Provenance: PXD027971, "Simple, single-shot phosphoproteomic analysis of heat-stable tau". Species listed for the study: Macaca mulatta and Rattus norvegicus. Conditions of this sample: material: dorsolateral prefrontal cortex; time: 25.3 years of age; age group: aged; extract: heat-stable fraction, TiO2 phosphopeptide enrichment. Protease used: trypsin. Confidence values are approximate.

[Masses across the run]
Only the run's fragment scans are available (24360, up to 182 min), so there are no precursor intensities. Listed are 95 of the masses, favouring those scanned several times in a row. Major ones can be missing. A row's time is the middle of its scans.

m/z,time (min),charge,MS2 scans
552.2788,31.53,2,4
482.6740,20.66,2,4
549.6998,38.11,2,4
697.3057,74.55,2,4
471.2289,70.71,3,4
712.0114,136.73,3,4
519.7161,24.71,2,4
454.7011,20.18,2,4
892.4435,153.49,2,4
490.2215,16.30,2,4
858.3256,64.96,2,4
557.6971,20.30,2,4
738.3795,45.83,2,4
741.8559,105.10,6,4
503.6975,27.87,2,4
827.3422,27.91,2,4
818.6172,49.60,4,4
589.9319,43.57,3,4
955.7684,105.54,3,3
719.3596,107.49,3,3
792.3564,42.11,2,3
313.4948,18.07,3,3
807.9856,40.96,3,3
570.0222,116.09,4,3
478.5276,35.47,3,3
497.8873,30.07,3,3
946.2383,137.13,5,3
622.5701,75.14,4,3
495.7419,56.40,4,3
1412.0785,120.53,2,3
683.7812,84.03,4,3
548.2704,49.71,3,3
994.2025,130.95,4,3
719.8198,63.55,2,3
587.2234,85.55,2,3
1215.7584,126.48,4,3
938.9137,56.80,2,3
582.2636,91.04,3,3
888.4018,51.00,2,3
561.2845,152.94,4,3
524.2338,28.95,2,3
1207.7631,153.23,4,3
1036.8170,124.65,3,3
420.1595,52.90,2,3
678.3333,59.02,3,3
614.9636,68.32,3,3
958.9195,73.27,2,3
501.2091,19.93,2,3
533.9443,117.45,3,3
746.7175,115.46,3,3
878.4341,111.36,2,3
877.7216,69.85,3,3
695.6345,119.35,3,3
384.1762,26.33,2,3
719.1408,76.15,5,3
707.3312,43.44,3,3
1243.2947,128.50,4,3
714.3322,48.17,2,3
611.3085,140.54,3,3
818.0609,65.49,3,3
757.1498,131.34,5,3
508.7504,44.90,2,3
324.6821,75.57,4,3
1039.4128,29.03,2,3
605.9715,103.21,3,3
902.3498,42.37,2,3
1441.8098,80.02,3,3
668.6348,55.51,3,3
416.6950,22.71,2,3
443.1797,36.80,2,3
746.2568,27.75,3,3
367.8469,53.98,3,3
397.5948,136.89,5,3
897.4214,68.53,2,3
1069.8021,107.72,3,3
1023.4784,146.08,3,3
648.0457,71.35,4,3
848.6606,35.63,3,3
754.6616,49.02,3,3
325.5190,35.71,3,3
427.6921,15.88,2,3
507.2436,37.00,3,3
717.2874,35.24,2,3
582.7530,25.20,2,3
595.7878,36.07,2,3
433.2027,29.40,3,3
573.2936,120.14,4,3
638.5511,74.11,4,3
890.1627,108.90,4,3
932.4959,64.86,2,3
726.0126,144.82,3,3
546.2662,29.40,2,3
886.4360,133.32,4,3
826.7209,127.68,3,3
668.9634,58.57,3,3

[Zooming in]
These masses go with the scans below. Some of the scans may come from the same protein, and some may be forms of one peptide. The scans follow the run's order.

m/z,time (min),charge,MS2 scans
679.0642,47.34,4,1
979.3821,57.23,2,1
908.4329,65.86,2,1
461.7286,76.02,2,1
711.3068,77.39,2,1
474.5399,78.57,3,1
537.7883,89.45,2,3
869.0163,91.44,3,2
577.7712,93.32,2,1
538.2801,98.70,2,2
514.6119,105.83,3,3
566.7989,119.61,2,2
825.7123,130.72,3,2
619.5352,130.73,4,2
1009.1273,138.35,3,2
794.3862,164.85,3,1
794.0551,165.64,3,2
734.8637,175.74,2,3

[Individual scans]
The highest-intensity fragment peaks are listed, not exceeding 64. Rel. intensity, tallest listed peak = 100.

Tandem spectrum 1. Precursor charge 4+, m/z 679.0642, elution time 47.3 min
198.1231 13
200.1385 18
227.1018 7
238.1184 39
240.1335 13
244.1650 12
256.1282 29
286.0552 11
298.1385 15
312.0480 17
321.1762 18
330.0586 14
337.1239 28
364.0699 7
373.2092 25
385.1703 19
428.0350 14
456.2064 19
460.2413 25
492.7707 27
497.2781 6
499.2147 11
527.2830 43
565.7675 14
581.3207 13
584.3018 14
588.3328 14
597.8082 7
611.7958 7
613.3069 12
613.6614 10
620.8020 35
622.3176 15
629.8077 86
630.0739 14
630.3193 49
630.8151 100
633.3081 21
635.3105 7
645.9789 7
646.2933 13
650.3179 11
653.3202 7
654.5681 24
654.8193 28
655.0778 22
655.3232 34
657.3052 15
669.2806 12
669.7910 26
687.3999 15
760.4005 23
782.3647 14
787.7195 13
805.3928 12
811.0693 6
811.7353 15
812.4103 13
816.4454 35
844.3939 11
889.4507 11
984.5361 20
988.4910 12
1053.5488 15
ID: none found

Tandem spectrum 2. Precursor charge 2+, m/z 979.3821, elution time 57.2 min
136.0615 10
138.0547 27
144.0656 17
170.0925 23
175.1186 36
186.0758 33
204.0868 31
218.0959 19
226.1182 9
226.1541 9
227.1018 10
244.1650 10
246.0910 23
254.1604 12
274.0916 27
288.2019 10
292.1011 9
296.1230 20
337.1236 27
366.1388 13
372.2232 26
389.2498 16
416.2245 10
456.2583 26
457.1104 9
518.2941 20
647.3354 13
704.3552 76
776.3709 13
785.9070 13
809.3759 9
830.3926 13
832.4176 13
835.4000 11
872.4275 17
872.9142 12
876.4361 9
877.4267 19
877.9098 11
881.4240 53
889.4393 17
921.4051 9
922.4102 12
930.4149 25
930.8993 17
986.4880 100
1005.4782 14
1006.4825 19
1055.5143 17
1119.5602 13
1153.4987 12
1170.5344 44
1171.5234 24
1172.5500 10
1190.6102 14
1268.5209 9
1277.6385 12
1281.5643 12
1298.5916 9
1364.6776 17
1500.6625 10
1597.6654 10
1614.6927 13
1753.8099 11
ID: NMDGGSQDS[Phospho]PGQGEETLR
Reliability: 99%
Also possible: none found
Ion assignments:
136.0615 10 ?
138.0547 27 ?
144.0656 17 ?
170.0925 23 ?
175.1186 36 y1
186.0758 33 ?
204.0868 31 ?
218.0959 19 a2
226.1182 9 ?
226.1541 9 ?
227.1018 10 ?
244.1650 10 ?
246.0910 23 b2
254.1604 12 ?
274.0916 27 ?
288.2019 10 y2
292.1011 9 ?
296.1230 20 ?
337.1236 27 ?
366.1388 13 ?
372.2232 26 y3-NH3
389.2498 16 y3
416.2245 10 ?
456.2583 26 ?
457.1104 9 ?
518.2941 20 y4
647.3354 13 y5
704.3552 76 y6
776.3709 13 ?
785.9070 13 ?
809.3759 9 ?
830.3926 13 ?
832.4176 13 y7
835.4000 11 ?
872.4275 17 y8-NH3
872.9142 12 ?
876.4361 9 ?
877.4267 19 ?
877.9098 11 ?
881.4240 53 ?
889.4393 17 y8
921.4051 9 ?
922.4102 12 ?
930.4149 25 ?
930.8993 17 ?
986.4880 100 y9
1005.4782 14 ?
1006.4825 19 ?
1055.5143 17 y10-H3PO4
1119.5602 13 ?
1153.4987 12 y10
1170.5344 44 y11-H3PO4
1171.5234 24 ?
1172.5500 10 ?
1190.6102 14 ?
1268.5209 9 y11
1277.6385 12 ?
1281.5643 12 ?
1298.5916 9 y12-H3PO4
1364.6776 17 ?
1500.6625 10 ?
1597.6654 10 y15
1614.6927 13 y16-H3PO4
1753.8099 11 ?

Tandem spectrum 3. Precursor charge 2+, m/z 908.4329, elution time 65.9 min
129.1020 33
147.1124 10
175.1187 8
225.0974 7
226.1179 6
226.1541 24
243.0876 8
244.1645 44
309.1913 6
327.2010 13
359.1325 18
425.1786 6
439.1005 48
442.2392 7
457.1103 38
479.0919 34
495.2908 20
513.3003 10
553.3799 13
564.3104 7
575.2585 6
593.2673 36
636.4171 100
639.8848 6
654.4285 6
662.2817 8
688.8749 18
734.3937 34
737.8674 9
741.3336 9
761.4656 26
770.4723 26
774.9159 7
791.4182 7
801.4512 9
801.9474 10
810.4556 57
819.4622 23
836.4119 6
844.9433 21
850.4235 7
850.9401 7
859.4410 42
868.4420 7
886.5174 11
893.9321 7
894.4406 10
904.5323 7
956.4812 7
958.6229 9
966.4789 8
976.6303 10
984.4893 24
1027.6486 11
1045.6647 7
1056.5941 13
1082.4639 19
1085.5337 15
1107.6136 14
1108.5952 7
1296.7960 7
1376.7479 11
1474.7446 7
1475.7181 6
ID: unknown

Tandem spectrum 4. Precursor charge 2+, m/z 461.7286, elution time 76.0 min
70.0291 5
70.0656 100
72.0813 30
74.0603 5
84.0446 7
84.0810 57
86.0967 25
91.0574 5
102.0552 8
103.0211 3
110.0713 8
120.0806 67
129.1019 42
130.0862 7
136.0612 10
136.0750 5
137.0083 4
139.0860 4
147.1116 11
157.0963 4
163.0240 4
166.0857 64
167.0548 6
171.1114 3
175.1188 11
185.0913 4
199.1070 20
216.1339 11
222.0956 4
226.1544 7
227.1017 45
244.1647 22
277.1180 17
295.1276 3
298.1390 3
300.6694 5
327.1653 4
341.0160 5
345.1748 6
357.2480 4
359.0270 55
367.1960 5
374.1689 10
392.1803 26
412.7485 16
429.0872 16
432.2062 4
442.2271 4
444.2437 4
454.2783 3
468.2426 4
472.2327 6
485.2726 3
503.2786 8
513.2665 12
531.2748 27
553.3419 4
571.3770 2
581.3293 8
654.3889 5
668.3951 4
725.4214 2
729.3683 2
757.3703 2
ID: SKESVPEF
Reliability: 99%
Also possible: none found
Ion assignments:
70.0291 5 ?
70.0656 100 immonium P
72.0813 30 immonium V
74.0603 5 ?
84.0446 7 immonium E-H2O
84.0810 57 immonium K-NH3
86.0967 25 ?
91.0574 5 ?
102.0552 8 immonium E
103.0211 3 ?
110.0713 8 ?
120.0806 67 immonium F
129.1019 42 ?
130.0862 7 ?
136.0612 10 ?
136.0750 5 ?
137.0083 4 ?
139.0860 4 ?
147.1116 11 ?
157.0963 4 ?
163.0240 4 ?
166.0857 64 y1
167.0548 6 ?
171.1114 3 ?
175.1188 11 ?
185.0913 4 ?
199.1070 20 b2-NH3
216.1339 11 b2
222.0956 4 ?
226.1544 7 ?
227.1017 45 internal-PE
244.1647 22 ?
277.1180 17 y2-H2O
295.1276 3 y2
298.1390 3 ?
300.6694 5 ?
327.1653 4 b3-H2O
341.0160 5 ?
345.1748 6 b3
357.2480 4 ?
359.0270 55 ?
367.1960 5 ?
374.1689 10 y3-H2O
392.1803 26 y3
412.7485 16 ?
429.0872 16 ?
432.2062 4 b4
442.2271 4 ?
444.2437 4 internal-KESV
454.2783 3 ?
468.2426 4 ?
472.2327 6 ?
485.2726 3 ?
503.2786 8 a5
513.2665 12 b5-H2O
531.2748 27 b5
553.3419 4 ?
571.3770 2 ?
581.3293 8 ?
654.3889 5 ?
668.3951 4 ?
725.4214 2 ?
729.3683 2 ?
757.3703 2 b7

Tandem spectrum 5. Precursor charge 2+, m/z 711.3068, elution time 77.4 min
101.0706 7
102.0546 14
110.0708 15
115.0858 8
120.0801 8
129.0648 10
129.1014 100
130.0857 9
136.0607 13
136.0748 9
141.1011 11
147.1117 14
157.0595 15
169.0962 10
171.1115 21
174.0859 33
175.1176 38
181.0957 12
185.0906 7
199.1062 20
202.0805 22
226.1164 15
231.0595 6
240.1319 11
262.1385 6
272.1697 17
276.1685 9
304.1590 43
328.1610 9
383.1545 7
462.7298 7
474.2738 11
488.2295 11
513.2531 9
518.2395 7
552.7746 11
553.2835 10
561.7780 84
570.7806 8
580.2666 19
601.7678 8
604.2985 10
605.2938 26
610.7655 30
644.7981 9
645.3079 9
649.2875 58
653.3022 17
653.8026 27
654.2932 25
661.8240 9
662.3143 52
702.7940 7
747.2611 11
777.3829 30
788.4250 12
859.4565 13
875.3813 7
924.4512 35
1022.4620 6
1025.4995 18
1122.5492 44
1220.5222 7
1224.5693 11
ID: NSPTFKS[Phospho]FEER
Reliability: 99%
Also possible: none found
Ion assignments:
101.0706 7 ?
102.0546 14 immonium E
110.0708 15 ?
115.0858 8 ?
120.0801 8 immonium F
129.0648 10 ?
129.1014 100 ?
130.0857 9 ?
136.0607 13 ?
136.0748 9 ?
141.1011 11 ?
147.1117 14 ?
157.0595 15 ?
169.0962 10 ?
171.1115 21 internal-PT-CO
174.0859 33 a2
175.1176 38 y1
181.0957 12 internal-PT-H2O
185.0906 7 internal-SP
199.1062 20 internal-PT
202.0805 22 b2
226.1164 15 ?
231.0595 6 ?
240.1319 11 ?
262.1385 6 ?
272.1697 17 ?
276.1685 9 internal-FK
304.1590 43 y2
328.1610 9 ?
383.1545 7 b4-NH3
462.7298 7 y7-H3PO4 2+
474.2738 11 ?
488.2295 11 ?
513.2531 9 y8-H3PO4 2+
518.2395 7 ?
552.7746 11 ?
553.2835 10 ?
561.7780 84 y9-H3PO4 2+
570.7806 8 ?
580.2666 19 y4
601.7678 8 y9-H2O 2+
604.2985 10 ?
605.2938 26 y10-H3PO4 2+
610.7655 30 y9 2+
644.7981 9 ?
645.3079 9 ?
649.2875 58 y5-H3PO4
653.3022 17 ?
653.8026 27 ?
654.2932 25 ?
661.8240 9 ?
662.3143 52 parent-H3PO4 2+
702.7940 7 parent-NH3 2+
747.2611 11 y5
777.3829 30 y6-H3PO4
788.4250 12 ?
859.4565 13 ?
875.3813 7 ?
924.4512 35 y7-H3PO4
1022.4620 6 ?
1025.4995 18 y8-H3PO4
1122.5492 44 y9-H3PO4
1220.5222 7 y9
1224.5693 11 ?

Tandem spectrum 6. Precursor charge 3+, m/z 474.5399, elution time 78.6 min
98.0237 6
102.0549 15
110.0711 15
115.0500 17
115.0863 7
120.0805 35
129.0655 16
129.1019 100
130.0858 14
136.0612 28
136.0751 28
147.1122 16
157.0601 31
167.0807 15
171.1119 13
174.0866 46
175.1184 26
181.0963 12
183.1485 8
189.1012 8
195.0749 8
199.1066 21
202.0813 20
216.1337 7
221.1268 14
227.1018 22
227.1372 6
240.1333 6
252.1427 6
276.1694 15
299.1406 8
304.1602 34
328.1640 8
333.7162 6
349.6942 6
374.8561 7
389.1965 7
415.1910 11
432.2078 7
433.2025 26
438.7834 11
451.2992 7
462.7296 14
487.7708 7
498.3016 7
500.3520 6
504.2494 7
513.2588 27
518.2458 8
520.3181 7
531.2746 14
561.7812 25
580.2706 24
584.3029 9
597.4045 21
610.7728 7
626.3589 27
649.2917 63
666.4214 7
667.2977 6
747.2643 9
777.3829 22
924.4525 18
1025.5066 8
The same neutral mass as scan 5, at another charge. Shared peaks include scan 5's b2, y1, y2, y4, y5 and y9 2+.
ID: NSPTFKS[Phospho]FEER
Reliability: 99%
Also possible: none found
Ion assignments:
98.0237 6 ?
102.0549 15 immonium E
110.0711 15 ?
115.0500 17 ?
115.0863 7 ?
120.0805 35 immonium F
129.0655 16 ?
129.1019 100 ?
130.0858 14 ?
136.0612 28 ?
136.0751 28 ?
147.1122 16 ?
157.0601 31 ?
167.0807 15 ?
171.1119 13 internal-PT-CO
174.0866 46 a2
175.1184 26 y1
181.0963 12 internal-PT-H2O
183.1485 8 ?
189.1012 8 ?
195.0749 8 ?
199.1066 21 internal-PT
202.0813 20 b2
216.1337 7 ?
221.1268 14 ?
227.1018 22 ?
227.1372 6 ?
240.1333 6 ?
252.1427 6 ?
276.1694 15 internal-FK
299.1406 8 ?
304.1602 34 y2
328.1640 8 ?
333.7162 6 ?
349.6942 6 ?
374.8561 7 ?
389.1965 7 y6-H3PO4 2+
415.1910 11 y3-H2O
432.2078 7 ?
433.2025 26 y3
438.7834 11 ?
451.2992 7 ?
462.7296 14 y7-H3PO4 2+
487.7708 7 ?
498.3016 7 ?
500.3520 6 ?
504.2494 7 ?
513.2588 27 y8-H3PO4 2+
518.2458 8 ?
520.3181 7 ?
531.2746 14 ?
561.7812 25 y9-H3PO4 2+
580.2706 24 y4
584.3029 9 ?
597.4045 21 ?
610.7728 7 y9 2+
626.3589 27 ?
649.2917 63 y5-H3PO4
666.4214 7 ?
667.2977 6 ?
747.2643 9 y5
777.3829 22 y6-H3PO4
924.4525 18 y7-H3PO4
1025.5066 8 y8-H3PO4

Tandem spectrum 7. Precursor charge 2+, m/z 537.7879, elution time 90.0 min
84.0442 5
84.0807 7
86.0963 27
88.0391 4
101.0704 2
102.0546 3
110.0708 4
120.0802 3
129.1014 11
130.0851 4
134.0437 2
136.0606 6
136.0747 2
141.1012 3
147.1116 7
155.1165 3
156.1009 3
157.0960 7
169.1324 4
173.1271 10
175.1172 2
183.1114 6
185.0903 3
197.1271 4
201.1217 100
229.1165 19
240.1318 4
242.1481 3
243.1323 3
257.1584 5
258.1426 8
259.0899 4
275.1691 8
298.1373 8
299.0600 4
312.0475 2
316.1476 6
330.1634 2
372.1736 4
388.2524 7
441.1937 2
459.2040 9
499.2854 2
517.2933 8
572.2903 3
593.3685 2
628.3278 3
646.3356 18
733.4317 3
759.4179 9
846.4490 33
ID: DLSLEEIQK
Reliability: 99%
Also possible: none found
Ion assignments:
84.0442 5 immonium E-H2O
84.0807 7 immonium K-NH3
86.0963 27 immonium L/I
88.0391 4 a1
101.0704 2 immonium Q
102.0546 3 immonium E
110.0708 4 ?
120.0802 3 ?
129.1014 11 y1-H2O
130.0851 4 y1-NH3
134.0437 2 ?
136.0606 6 ?
136.0747 2 ?
141.1012 3 ?
147.1116 7 y1
155.1165 3 ?
156.1009 3 ?
157.0960 7 ?
169.1324 4 ?
173.1271 10 ?
175.1172 2 ?
183.1114 6 ?
185.0903 3 ?
197.1271 4 ?
201.1217 100 a2
229.1165 19 b2
240.1318 4 ?
242.1481 3 internal-IQ
243.1323 3 internal-LE
257.1584 5 y2-H2O
258.1426 8 y2-NH3
259.0899 4 internal-EE
275.1691 8 y2
298.1373 8 b3-H2O
299.0600 4 ?
312.0475 2 ?
316.1476 6 b3
330.1634 2 internal-SLE
372.1736 4 internal-LEE
388.2524 7 y3
441.1937 2 ?
459.2040 9 internal-SLEE
499.2854 2 y4-H2O
517.2933 8 y4
572.2903 3 ?
593.3685 2 ?
628.3278 3 y5-H2O
646.3356 18 y5
733.4317 3 ?
759.4179 9 y6
846.4490 33 y7

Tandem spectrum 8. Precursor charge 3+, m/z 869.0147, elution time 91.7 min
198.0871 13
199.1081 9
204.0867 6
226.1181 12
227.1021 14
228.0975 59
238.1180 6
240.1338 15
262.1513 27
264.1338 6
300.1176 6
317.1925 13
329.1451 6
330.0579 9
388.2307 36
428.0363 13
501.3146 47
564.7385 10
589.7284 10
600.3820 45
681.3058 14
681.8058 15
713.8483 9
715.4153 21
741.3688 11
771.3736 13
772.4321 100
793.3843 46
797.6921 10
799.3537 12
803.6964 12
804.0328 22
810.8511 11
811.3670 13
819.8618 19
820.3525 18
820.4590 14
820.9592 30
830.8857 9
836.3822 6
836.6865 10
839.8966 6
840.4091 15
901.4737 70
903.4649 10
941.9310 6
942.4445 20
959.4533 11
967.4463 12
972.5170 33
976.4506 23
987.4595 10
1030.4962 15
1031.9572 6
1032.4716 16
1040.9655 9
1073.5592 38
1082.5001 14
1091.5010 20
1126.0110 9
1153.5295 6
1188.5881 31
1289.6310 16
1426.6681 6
ID: S[Phospho]AST[Phospho]ESGFHN[Deamidated]HTDTAEGDVLAAAR
Reliability: 75%
Also possible: S[Phospho]ASTES[Phospho]GFHNHTDTAEGDVLAAAR with an M+1 precursor, 5%; other, 20%
Ion assignments (best match):
198.0871 13 ?
199.1081 9 ?
204.0867 6 ?
226.1181 12 ?
227.1021 14 ?
228.0975 59 b3-H3PO4
238.1180 6 ?
240.1338 15 ?
262.1513 27 ?
264.1338 6 ?
300.1176 6 ?
317.1925 13 y3
329.1451 6 ?
330.0579 9 ?
388.2307 36 y4
428.0363 13 ?
501.3146 47 y5
564.7385 10 ?
589.7284 10 ?
600.3820 45 y6
681.3058 14 ?
681.8058 15 ?
713.8483 9 y14 2+
715.4153 21 y7
741.3688 11 ?
771.3736 13 y15 2+
772.4321 100 y8
793.3843 46 ?
797.6921 10 ?
799.3537 12 ?
803.6964 12 ?
804.0328 22 ?
810.8511 11 ?
811.3670 13 ?
819.8618 19 ?
820.3525 18 ?
820.4590 14 ?
820.9592 30 ?
830.8857 9 y16-H2O 2+
836.3822 6 ?
836.6865 10 ?
839.8966 6 y16 2+
840.4091 15 ?
901.4737 70 y9
903.4649 10 ?
941.9310 6 y18 2+
942.4445 20 ?
959.4533 11 ?
967.4463 12 ?
972.5170 33 y10
976.4506 23 y19-H2O 2+
987.4595 10 ?
1030.4962 15 ?
1031.9572 6 ?
1032.4716 16 ?
1040.9655 9 y20-H2O 2+
1073.5592 38 y11
1082.5001 14 ?
1091.5010 20 y21-H3PO4 2+
1126.0110 9 ?
1153.5295 6 ?
1188.5881 31 y12
1289.6310 16 y13
1426.6681 6 ?

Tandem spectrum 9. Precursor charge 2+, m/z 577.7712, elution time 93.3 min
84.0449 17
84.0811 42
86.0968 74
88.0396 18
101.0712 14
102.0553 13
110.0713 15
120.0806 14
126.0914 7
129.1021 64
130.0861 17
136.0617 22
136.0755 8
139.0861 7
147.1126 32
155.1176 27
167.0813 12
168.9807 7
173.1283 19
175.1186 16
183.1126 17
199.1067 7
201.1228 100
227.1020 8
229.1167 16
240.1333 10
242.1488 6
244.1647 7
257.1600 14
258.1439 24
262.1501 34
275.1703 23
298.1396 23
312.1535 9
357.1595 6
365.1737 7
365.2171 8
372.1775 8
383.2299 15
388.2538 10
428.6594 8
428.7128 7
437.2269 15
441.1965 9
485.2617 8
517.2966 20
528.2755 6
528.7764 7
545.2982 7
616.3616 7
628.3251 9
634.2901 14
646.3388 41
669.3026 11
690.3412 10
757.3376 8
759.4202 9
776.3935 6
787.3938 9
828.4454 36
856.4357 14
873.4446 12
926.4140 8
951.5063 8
Relative to scan 7, the neutral mass is about 79.97 Da heavier. The peaks in common include scan 7's b2, y1, y2, y3, y4, y5 and y6. Moved by the same mass: scan 7's y7 to 926.4140.
ID: DLS[Phospho]LEEIQK
Reliability: 99%
Also possible: none found
Ion assignments:
84.0449 17 immonium E-H2O
84.0811 42 immonium K-NH3
86.0968 74 immonium L/I
88.0396 18 a1
101.0712 14 immonium Q
102.0553 13 immonium E
110.0713 15 ?
120.0806 14 ?
126.0914 7 ?
129.1021 64 y1-H2O
130.0861 17 y1-NH3
136.0617 22 ?
136.0755 8 ?
139.0861 7 ?
147.1126 32 y1
155.1176 27 ?
167.0813 12 ?
168.9807 7 ?
173.1283 19 ?
175.1186 16 ?
183.1126 17 ?
199.1067 7 ?
201.1228 100 a2
227.1020 8 ?
229.1167 16 b2
240.1333 10 ?
242.1488 6 internal-IQ
244.1647 7 ?
257.1600 14 y2-H2O
258.1439 24 y2-NH3
262.1501 34 ?
275.1703 23 y2
298.1396 23 b3-H3PO4
312.1535 9 ?
357.1595 6 ?
365.1737 7 ?
365.2171 8 ?
372.1775 8 internal-LEE
383.2299 15 ?
388.2538 10 y3
428.6594 8 ?
428.7128 7 ?
437.2269 15 ?
441.1965 9 ?
485.2617 8 internal-LEEI
517.2966 20 y4
528.2755 6 ?
528.7764 7 parent-H3PO4 2+
545.2982 7 ?
616.3616 7 ?
628.3251 9 y5-H2O
634.2901 14 ?
646.3388 41 y5
669.3026 11 b6-H3PO4
690.3412 10 ?
757.3376 8 ?
759.4202 9 y6
776.3935 6 ?
787.3938 9 ?
828.4454 36 y7-H3PO4
856.4357 14 ?
873.4446 12 ?
926.4140 8 y7
951.5063 8 ?

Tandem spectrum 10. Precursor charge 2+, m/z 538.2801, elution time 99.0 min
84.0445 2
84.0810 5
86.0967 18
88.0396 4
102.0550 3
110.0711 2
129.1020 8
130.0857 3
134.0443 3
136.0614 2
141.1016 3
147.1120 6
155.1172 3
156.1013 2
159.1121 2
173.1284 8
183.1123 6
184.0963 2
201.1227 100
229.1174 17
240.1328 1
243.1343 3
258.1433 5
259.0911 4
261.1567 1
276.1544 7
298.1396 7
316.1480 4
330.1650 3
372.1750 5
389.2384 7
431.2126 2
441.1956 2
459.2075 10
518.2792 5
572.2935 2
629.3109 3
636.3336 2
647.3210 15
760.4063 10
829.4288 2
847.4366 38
Relative to scan 7, the neutral mass is about 0.98 Da heavier. Recurring here: that scan's b2, b3 and y1. Moved by the same mass: that scan's y2 to 276.1544, y3 to 389.2384, y4 to 518.2792, y5 to 647.3210, y6 to 760.4063.
ID: DLSLEEIQ[Deamidated]K
Reliability: 99%
Also possible: none found
Ion assignments:
84.0445 2 immonium E-H2O
84.0810 5 immonium K-NH3
86.0967 18 immonium L/I
88.0396 4 a1
102.0550 3 immonium E
110.0711 2 ?
129.1020 8 y1-H2O
130.0857 3 y1-NH3
134.0443 3 ?
136.0614 2 ?
141.1016 3 ?
147.1120 6 y1
155.1172 3 ?
156.1013 2 ?
159.1121 2 ?
173.1284 8 ?
183.1123 6 ?
184.0963 2 ?
201.1227 100 a2
229.1174 17 b2
240.1328 1 ?
243.1343 3 internal-LE
258.1433 5 y2-H2O
259.0911 4 internal-EE
261.1567 1 ?
276.1544 7 y2
298.1396 7 b3-H2O
316.1480 4 b3
330.1650 3 internal-SLE
372.1750 5 internal-LEE
389.2384 7 y3
431.2126 2 ?
441.1956 2 ?
459.2075 10 internal-SLEE
518.2792 5 y4
572.2935 2 ?
629.3109 3 y5-H2O
636.3336 2 ?
647.3210 15 y5
760.4063 10 y6
829.4288 2 y7-H2O
847.4366 38 y7

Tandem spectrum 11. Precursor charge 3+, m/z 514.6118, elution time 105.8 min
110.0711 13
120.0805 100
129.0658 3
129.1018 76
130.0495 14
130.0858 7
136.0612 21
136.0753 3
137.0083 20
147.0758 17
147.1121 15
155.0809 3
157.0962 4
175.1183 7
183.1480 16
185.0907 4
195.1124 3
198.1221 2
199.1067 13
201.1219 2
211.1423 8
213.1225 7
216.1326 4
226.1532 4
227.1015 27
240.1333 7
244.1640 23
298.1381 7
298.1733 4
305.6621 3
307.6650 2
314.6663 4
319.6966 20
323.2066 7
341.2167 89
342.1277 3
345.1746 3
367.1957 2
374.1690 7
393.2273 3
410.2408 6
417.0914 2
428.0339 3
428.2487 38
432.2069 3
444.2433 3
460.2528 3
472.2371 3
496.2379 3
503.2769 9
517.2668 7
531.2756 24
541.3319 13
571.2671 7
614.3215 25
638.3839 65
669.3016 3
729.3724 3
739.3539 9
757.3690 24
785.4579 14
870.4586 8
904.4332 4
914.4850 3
Compared with scan 4, this peptide measures about 619.37 Da heavier. The peaks in common include scan 4's b2, b3, b4, b5 and b7. Moved by the same mass: that scan's y1 to 785.4579 (y7 here), y2 to 914.4850 (y8 here).
ID: SKESVPEFPLSPPK
Reliability: 99%
Also possible: none found
Ion assignments:
110.0711 13 ?
120.0805 100 immonium F
129.0658 3 ?
129.1018 76 y1-H2O
130.0495 14 ?
130.0858 7 y1-NH3
136.0612 21 ?
136.0753 3 ?
137.0083 20 ?
147.0758 17 ?
147.1121 15 y1
155.0809 3 ?
157.0962 4 internal-SP-CO
175.1183 7 ?
183.1480 16 internal-PL-CO
185.0907 4 internal-SP
195.1124 3 internal-PP
198.1221 2 b2-H2O
199.1067 13 b2-NH3
201.1219 2 internal-LS
211.1423 8 internal-PL
213.1225 7 ?
216.1326 4 b2
226.1532 4 y2-H2O
227.1015 27 internal-PE
240.1333 7 ?
244.1640 23 y2
298.1381 7 ?
298.1733 4 internal-PLS
305.6621 3 b6-H2O 2+
307.6650 2 ?
314.6663 4 b6 2+
319.6966 20 y6 2+
323.2066 7 y3-H2O
341.2167 89 y3
342.1277 3 ?
345.1746 3 b3
367.1957 2 ?
374.1690 7 internal-PEF
393.2273 3 y7 2+
410.2408 6 y4-H2O
417.0914 2 ?
428.0339 3 ?
428.2487 38 y4
432.2069 3 b4
444.2433 3 internal-KESV
460.2528 3 ?
472.2371 3 ?
496.2379 3 ?
503.2769 9 a5
517.2668 7 ?
531.2756 24 b5
541.3319 13 y5
571.2671 7 ?
614.3215 25 ?
638.3839 65 y6
669.3016 3 ?
729.3724 3 a7
739.3539 9 b7-H2O
757.3690 24 b7
785.4579 14 y7
870.4586 8 ?
904.4332 4 b8
914.4850 3 y8

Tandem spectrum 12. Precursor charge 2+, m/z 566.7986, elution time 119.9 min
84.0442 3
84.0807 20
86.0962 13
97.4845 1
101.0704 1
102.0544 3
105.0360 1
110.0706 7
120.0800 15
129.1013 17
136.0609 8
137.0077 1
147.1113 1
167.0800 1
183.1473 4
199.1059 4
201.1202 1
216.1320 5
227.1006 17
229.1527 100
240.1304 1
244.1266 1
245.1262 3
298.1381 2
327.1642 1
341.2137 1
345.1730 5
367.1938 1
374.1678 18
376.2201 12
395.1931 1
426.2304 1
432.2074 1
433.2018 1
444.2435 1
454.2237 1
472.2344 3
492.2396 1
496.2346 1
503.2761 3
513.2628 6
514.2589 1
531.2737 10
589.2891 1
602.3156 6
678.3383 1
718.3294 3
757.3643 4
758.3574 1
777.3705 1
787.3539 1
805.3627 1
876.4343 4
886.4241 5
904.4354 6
Against scan 4, this peptide measures about 210.14 Da heavier. Recurring here: scan 4's b2, b3, b4, b5 and b7. Moved by the same mass: that scan's y1 to 376.2201 (y3 here), y3 to 602.3156 (y5 here).
ID: SKESVPEFPL
Reliability: 99%
Also possible: none found
Ion assignments:
84.0442 3 immonium E-H2O
84.0807 20 immonium K-NH3
86.0962 13 immonium L/I
97.4845 1 ?
101.0704 1 ?
102.0544 3 immonium E
105.0360 1 ?
110.0706 7 ?
120.0800 15 immonium F
129.1013 17 ?
136.0609 8 ?
137.0077 1 ?
147.1113 1 ?
167.0800 1 ?
183.1473 4 ?
199.1059 4 b2-NH3
201.1202 1 ?
216.1320 5 b2
227.1006 17 internal-PE
229.1527 100 y2
240.1304 1 ?
244.1266 1 ?
245.1262 3 internal-FP
298.1381 2 ?
327.1642 1 b3-H2O
341.2137 1 ?
345.1730 5 b3
367.1938 1 ?
374.1678 18 internal-PEF
376.2201 12 y3
395.1931 1 ?
426.2304 1 ?
432.2074 1 b4
433.2018 1 ?
444.2435 1 internal-KESV
454.2237 1 ?
472.2344 3 ?
492.2396 1 b9-H2O 2+
496.2346 1 ?
503.2761 3 a5
513.2628 6 b5-H2O
514.2589 1 ?
531.2737 10 b5
589.2891 1 ?
602.3156 6 y5
678.3383 1 ?
718.3294 3 ?
757.3643 4 b7
758.3574 1 ?
777.3705 1 ?
787.3539 1 ?
805.3627 1 ?
876.4343 4 a8
886.4241 5 b8-H2O
904.4354 6 b8

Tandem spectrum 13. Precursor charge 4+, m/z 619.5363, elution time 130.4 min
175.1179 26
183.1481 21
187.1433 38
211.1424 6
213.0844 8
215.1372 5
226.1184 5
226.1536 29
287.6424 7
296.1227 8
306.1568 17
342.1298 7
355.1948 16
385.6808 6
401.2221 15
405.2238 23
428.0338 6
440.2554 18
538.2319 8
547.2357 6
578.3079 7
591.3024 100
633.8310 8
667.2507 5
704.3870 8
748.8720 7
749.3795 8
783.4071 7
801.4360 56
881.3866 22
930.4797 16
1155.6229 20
ID: TIRS[Phospho]PYT[Phospho]PDEPKEPIWVMR
Reliability: 90%
Also possible: TIRS[Phospho]PY[Phospho]TPDEPKEPIWVMR, 5%
Ion assignments (best match):
175.1179 26 y1
183.1481 21 internal-PI-CO
187.1433 38 a2
211.1424 6 internal-PI
213.0844 8 internal-PD
215.1372 5 b2
226.1184 5 ?
226.1536 29 internal-PK
287.6424 7 y4-NH3 2+
296.1227 8 ?
306.1568 17 y2
342.1298 7 ?
355.1948 16 internal-EPK
385.6808 6 ?
401.2221 15 y6 2+
405.2238 23 y3
428.0338 6 ?
440.2554 18 b4-H3PO4
538.2319 8 b4
547.2357 6 b9-H3PO4 2+
578.3079 7 ?
591.3024 100 y4
633.8310 8 y10-H2O 2+
667.2507 5 ?
704.3870 8 y5
748.8720 7 y12 2+
749.3795 8 y12 2+ M+1
783.4071 7 ?
801.4360 56 y6
881.3866 22 b7-H3PO4
930.4797 16 y7
1155.6229 20 y9

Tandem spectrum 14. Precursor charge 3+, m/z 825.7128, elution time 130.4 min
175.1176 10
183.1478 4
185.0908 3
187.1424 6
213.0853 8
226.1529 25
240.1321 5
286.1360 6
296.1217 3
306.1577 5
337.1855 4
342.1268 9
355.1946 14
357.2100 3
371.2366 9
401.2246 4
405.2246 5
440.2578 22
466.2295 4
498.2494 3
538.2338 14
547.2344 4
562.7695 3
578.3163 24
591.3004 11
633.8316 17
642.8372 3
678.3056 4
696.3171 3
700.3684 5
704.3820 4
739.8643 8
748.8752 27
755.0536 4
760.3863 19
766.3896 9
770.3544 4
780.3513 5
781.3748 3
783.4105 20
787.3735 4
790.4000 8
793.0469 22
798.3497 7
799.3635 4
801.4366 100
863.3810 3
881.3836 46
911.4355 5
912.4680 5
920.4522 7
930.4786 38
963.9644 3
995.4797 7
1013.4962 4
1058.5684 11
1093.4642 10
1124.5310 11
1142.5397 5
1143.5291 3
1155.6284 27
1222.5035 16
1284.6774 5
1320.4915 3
Same neutral mass as scan 13, in a different charge state and at about the same time. Shared peaks include scan 13's y3, y4, y5, y6, y6 2+, y7, y9 and y12 2+.
ID: TIRS[Phospho]PYT[Phospho]PDEPKEPIWVMR
Reliability: 95%
Also possible: none found
Ion assignments:
175.1176 10 y1
183.1478 4 ?
185.0908 3 internal-PD-CO
187.1424 6 a2
213.0853 8 internal-PD
226.1529 25 internal-PK
240.1321 5 ?
286.1360 6 ?
296.1217 3 ?
306.1577 5 y2
337.1855 4 internal-EPK-H2O
342.1268 9 internal-PDE
355.1946 14 internal-EPK
357.2100 3 ?
371.2366 9 b3
401.2246 4 y6 2+
405.2246 5 y3
440.2578 22 b4-H3PO4
466.2295 4 ?
498.2494 3 ?
538.2338 14 b4
547.2344 4 b9-H3PO4 2+
562.7695 3 ?
578.3163 24 y9 2+
591.3004 11 y4
633.8316 17 y10-H2O 2+
642.8372 3 y10 2+
678.3056 4 ?
696.3171 3 internal-PDEPKE
700.3684 5 b6-H3PO4
704.3820 4 y5
739.8643 8 y12-H2O 2+
748.8752 27 y12 2+
755.0536 4 ?
760.3863 19 ?
766.3896 9 ?
770.3544 4 a6
780.3513 5 ?
781.3748 3 ?
783.4105 20 ?
787.3735 4 ?
790.4000 8 y13-H3PO4 2+
793.0469 22 parent-H3PO4 3+
798.3497 7 b6
799.3635 4 ?
801.4366 100 y6
863.3810 3 ?
881.3836 46 b7-H3PO4
911.4355 5 ?
912.4680 5 y7-H2O
920.4522 7 y15-H3PO4 2+
930.4786 38 y7
963.9644 3 ?
995.4797 7 ?
1013.4962 4 ?
1058.5684 11 y8
1093.4642 10 b9-H3PO4
1124.5310 11 ?
1142.5397 5 ?
1143.5291 3 ?
1155.6284 27 y9
1222.5035 16 b10-H3PO4
1284.6774 5 y10
1320.4915 3 b10

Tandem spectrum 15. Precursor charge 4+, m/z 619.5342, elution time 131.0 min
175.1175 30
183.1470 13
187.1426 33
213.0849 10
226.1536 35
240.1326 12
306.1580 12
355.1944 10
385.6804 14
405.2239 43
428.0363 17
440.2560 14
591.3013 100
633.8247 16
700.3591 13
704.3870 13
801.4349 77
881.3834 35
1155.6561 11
Same precursor as scan 13. Shared peaks include scan 13's y1, y2, y3, y4, y5 and y6.
ID: TIRS[Phospho]PYT[Phospho]PDEPKEPIWVMR
Reliability: 70%
Also possible: T[Phospho]IRSPYT[Phospho]PDEPKEPIWVMR, 10%; TIRS[Phospho]PY[Phospho]TPDEPKEPIWVMR, 10%
Ion assignments (best match):
175.1175 30 y1
183.1470 13 ?
187.1426 33 a2
213.0849 10 internal-PD
226.1536 35 internal-PK
240.1326 12 ?
306.1580 12 y2
355.1944 10 internal-EPK
385.6804 14 ?
405.2239 43 y3
428.0363 17 ?
440.2560 14 b4-H3PO4
591.3013 100 y4
633.8247 16 y10-H2O 2+
700.3591 13 y11 2+
704.3870 13 y5
801.4349 77 y6
881.3834 35 b7-H3PO4
1155.6561 11 ?

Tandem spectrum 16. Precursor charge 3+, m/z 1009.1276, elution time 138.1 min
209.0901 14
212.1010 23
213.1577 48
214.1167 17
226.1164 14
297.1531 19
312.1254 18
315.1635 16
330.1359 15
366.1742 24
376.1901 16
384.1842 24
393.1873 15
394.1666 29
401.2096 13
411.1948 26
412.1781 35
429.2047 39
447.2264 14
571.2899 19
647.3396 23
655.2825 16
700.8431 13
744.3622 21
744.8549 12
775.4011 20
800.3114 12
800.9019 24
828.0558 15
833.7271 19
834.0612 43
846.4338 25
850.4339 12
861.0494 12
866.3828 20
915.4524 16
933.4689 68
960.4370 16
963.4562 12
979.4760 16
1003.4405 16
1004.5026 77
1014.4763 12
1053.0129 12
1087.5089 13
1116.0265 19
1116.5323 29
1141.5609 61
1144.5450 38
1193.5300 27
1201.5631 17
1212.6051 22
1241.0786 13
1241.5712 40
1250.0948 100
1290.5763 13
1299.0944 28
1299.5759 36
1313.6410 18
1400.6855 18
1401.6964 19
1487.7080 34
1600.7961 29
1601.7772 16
ID: VGGTNPNGGS[Phospho]FEEVLSSTAHASAQSLAGGSR
Reliability: 99%
Also possible: none found
Ion assignments:
209.0901 14 ?
212.1010 23 internal-NP
213.1577 48 internal-VL
214.1167 17 b3
226.1164 14 ?
297.1531 19 b4-H2O
312.1254 18 ?
315.1635 16 b4
330.1359 15 internal-GGTN
366.1742 24 ?
376.1901 16 y4
384.1842 24 ?
393.1873 15 ?
394.1666 29 ?
401.2096 13 a5
411.1948 26 b5-H2O
412.1781 35 b5-NH3
429.2047 39 b5
447.2264 14 y5
571.2899 19 y12 2+
647.3396 23 y7
655.2825 16 ?
700.8431 13 y15 2+
744.3622 21 y16 2+
744.8549 12 ?
775.4011 20 y8
800.3114 12 ?
800.9019 24 y17 2+
828.0558 15 ?
833.7271 19 ?
834.0612 43 ?
846.4338 25 y9
850.4339 12 y18 2+
861.0494 12 ?
866.3828 20 ?
915.4524 16 y10-H2O
933.4689 68 y10
960.4370 16 ?
963.4562 12 ?
979.4760 16 y20 2+
1003.4405 16 parent-NH3 3+
1004.5026 77 y11
1014.4763 12 ?
1053.0129 12 y21 2+
1087.5089 13 y22-H3PO4 2+
1116.0265 19 y23-H3PO4 2+
1116.5323 29 y23-H3PO4 2+ M+1
1141.5609 61 y12
1144.5450 38 y24-H3PO4 2+
1193.5300 27 y24 2+
1201.5631 17 y25-H3PO4 2+
1212.6051 22 y13
1241.0786 13 b26-H3PO4 2+
1241.5712 40 ?
1250.0948 100 y26-H3PO4 2+
1290.5763 13 y26-NH3 2+
1299.0944 28 y26 2+
1299.5759 36 ?
1313.6410 18 y14
1400.6855 18 y15
1401.6964 19 y15 M+1
1487.7080 34 y16
1600.7961 29 y17
1601.7772 16 ?

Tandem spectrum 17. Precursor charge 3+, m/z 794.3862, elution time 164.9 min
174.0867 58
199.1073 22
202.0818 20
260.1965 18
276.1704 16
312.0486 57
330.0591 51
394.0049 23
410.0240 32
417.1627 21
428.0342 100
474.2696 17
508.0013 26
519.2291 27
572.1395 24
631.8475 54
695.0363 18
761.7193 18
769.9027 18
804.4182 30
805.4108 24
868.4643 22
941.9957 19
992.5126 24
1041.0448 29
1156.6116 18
ID: NSPTFKS[Phospho]FEERVETTVTSLK with an M+1 precursor
Reliability: 45%
Also possible: NSPTFKSFEERVETTVTS[Phospho]LK with an M+1 precursor, 25%; NSPTFKSFEERVETT[Phospho]VTSLK with an M+1 precursor, 5%; NSPTFKSFEERVET[Phospho]TVTSLK with an M+1 precursor, 5%; other, 20%
Ion assignments (best match):
174.0867 58 a2
199.1073 22 ?
202.0818 20 b2
260.1965 18 y2
276.1704 16 ?
312.0486 57 ?
330.0591 51 ?
394.0049 23 ?
410.0240 32 ?
417.1627 21 ?
428.0342 100 ?
474.2696 17 internal-PTFK
508.0013 26 ?
519.2291 27 ?
572.1395 24 ?
631.8475 54 y11 2+
695.0363 18 ?
761.7193 18 ?
769.9027 18 y13 2+
804.4182 30 y14-H3PO4 2+
805.4108 24 ?
868.4643 22 y15-H3PO4 2+
941.9957 19 y16-H3PO4 2+
992.5126 24 y17-H3PO4 2+
1041.0448 29 y18-H3PO4 2+
1156.6116 18 ?

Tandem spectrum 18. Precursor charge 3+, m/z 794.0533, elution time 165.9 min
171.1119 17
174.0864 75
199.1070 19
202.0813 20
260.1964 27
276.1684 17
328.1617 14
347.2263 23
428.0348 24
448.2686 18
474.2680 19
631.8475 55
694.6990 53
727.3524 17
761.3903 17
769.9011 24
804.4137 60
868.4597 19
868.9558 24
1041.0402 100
ID: NSPTFKS[Phospho]FEERVETTVTSLK
Reliability: 80%
Also possible: other, 20%
Ion assignments:
171.1119 17 internal-PT-CO
174.0864 75 a2
199.1070 19 internal-PT
202.0813 20 b2
260.1964 27 y2
276.1684 17 internal-FK
328.1617 14 ?
347.2263 23 y3
428.0348 24 ?
448.2686 18 y4
474.2680 19 internal-PTFK
631.8475 55 y11 2+
694.6990 53 ?
727.3524 17 ?
761.3903 17 parent-H3PO4 3+
769.9011 24 y13 2+
804.4137 60 y14-H3PO4 2+
868.4597 19 y15-H3PO4 2+
868.9558 24 y15-H3PO4 2+ M+1
1041.0402 100 y18-H3PO4 2+

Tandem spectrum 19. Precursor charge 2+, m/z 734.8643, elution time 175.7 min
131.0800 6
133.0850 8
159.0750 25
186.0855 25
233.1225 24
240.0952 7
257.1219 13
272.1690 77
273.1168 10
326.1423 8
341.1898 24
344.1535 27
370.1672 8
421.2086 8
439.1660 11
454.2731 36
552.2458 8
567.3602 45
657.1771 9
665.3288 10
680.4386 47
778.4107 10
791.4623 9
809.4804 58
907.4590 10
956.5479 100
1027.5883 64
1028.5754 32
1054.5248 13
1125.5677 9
ID: ASGQAFELILS[Phospho]PR
Reliability: 99%
Also possible: none found
Ion assignments:
131.0800 6 a2
133.0850 8 ?
159.0750 25 b2
186.0855 25 internal-GQ
233.1225 24 ?
240.0952 7 ?
257.1219 13 internal-GQA
272.1690 77 y2
273.1168 10 internal-SGQ
326.1423 8 b4-H2O
341.1898 24 y3-H3PO4
344.1535 27 b4
370.1672 8 ?
421.2086 8 ?
439.1660 11 y3
454.2731 36 y4-H3PO4
552.2458 8 y4
567.3602 45 y5-H3PO4
657.1771 9 ?
665.3288 10 y5
680.4386 47 y6-H3PO4
778.4107 10 y6
791.4623 9 ?
809.4804 58 y7-H3PO4
907.4590 10 y7
956.5479 100 y8-H3PO4
1027.5883 64 y9-H3PO4
1028.5754 32 ?
1054.5248 13 y8
1125.5677 9 y9

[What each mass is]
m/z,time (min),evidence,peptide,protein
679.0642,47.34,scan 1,unknown,-
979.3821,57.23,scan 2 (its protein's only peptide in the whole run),NMDGGSQDS[Phospho]PGQGEETLR,LMTK2 (rests on one peptide)
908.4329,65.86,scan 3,unknown,-
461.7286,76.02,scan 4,SKESVPEF,Stathmin (G7MHQ3)
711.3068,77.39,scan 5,NSPTFKS[Phospho]FEER,TPD52L1
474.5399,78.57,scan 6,NSPTFKS[Phospho]FEER,TPD52L1
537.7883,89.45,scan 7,DLSLEEIQK,Stathmin (G7MHQ3) (or a close relative)
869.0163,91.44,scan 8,S[Phospho]AST[Phospho]ESGFHN[Deamidated]HTDTAEGDVLAAAR (modification uncertain),APBA1
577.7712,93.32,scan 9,DLS[Phospho]LEEIQK,Stathmin (G7MHQ3) (or a close relative)
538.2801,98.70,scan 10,DLSLEEIQ[Deamidated]K,Stathmin (G7MHQ3) (or a close relative)
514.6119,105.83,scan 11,SKESVPEFPLSPPK,Stathmin (G7MHQ3)
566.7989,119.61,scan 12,SKESVPEFPL,Stathmin (G7MHQ3)
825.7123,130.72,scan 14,TIRS[Phospho]PYT[Phospho]PDEPKEPIWVMR,APBA1
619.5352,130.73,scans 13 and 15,TIRS[Phospho]PYT[Phospho]PDEPKEPIWVMR (site uncertain),APBA1
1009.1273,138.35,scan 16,VGGTNPNGGS[Phospho]FEEVLSSTAHASAQSLAGGSR,TPD52L1
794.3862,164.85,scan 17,NSPTFKS[Phospho]FEERVETTVTSLK with an M+1 precursor (site uncertain),TPD52L1
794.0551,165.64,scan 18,NSPTFKS[Phospho]FEERVETTVTSLK (uncertain),"TPD52L1, if the peptide is right"
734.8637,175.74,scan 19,ASGQAFELILS[Phospho]PR,Stathmin (G7MHQ3)

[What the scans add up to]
- Scans 4, 7, 9, 10, 11, 12 and 19: 5 peptides of Stathmin (EGK_00403, G7MHQ3). These scans cover residues 14-40 and 43-51 of its 148 residues. 1 of the peptides could also come from a close relative.
- Scans 5, 6, 16 and 17: 3 peptides of TPD52 like 1 (TPD52L1, A0A5F8APT0). These scans cover residues 148-167 and 170-200 of its 209 residues. Scan 18 may belong here too.
- Scans 8, 13, 14 and 15: 2 peptides of Amyloid beta A4 protein-binding family A member 1 (APBA1, H9FTT1). These scans cover residues 79-102 and 365-383 of its 838 residues.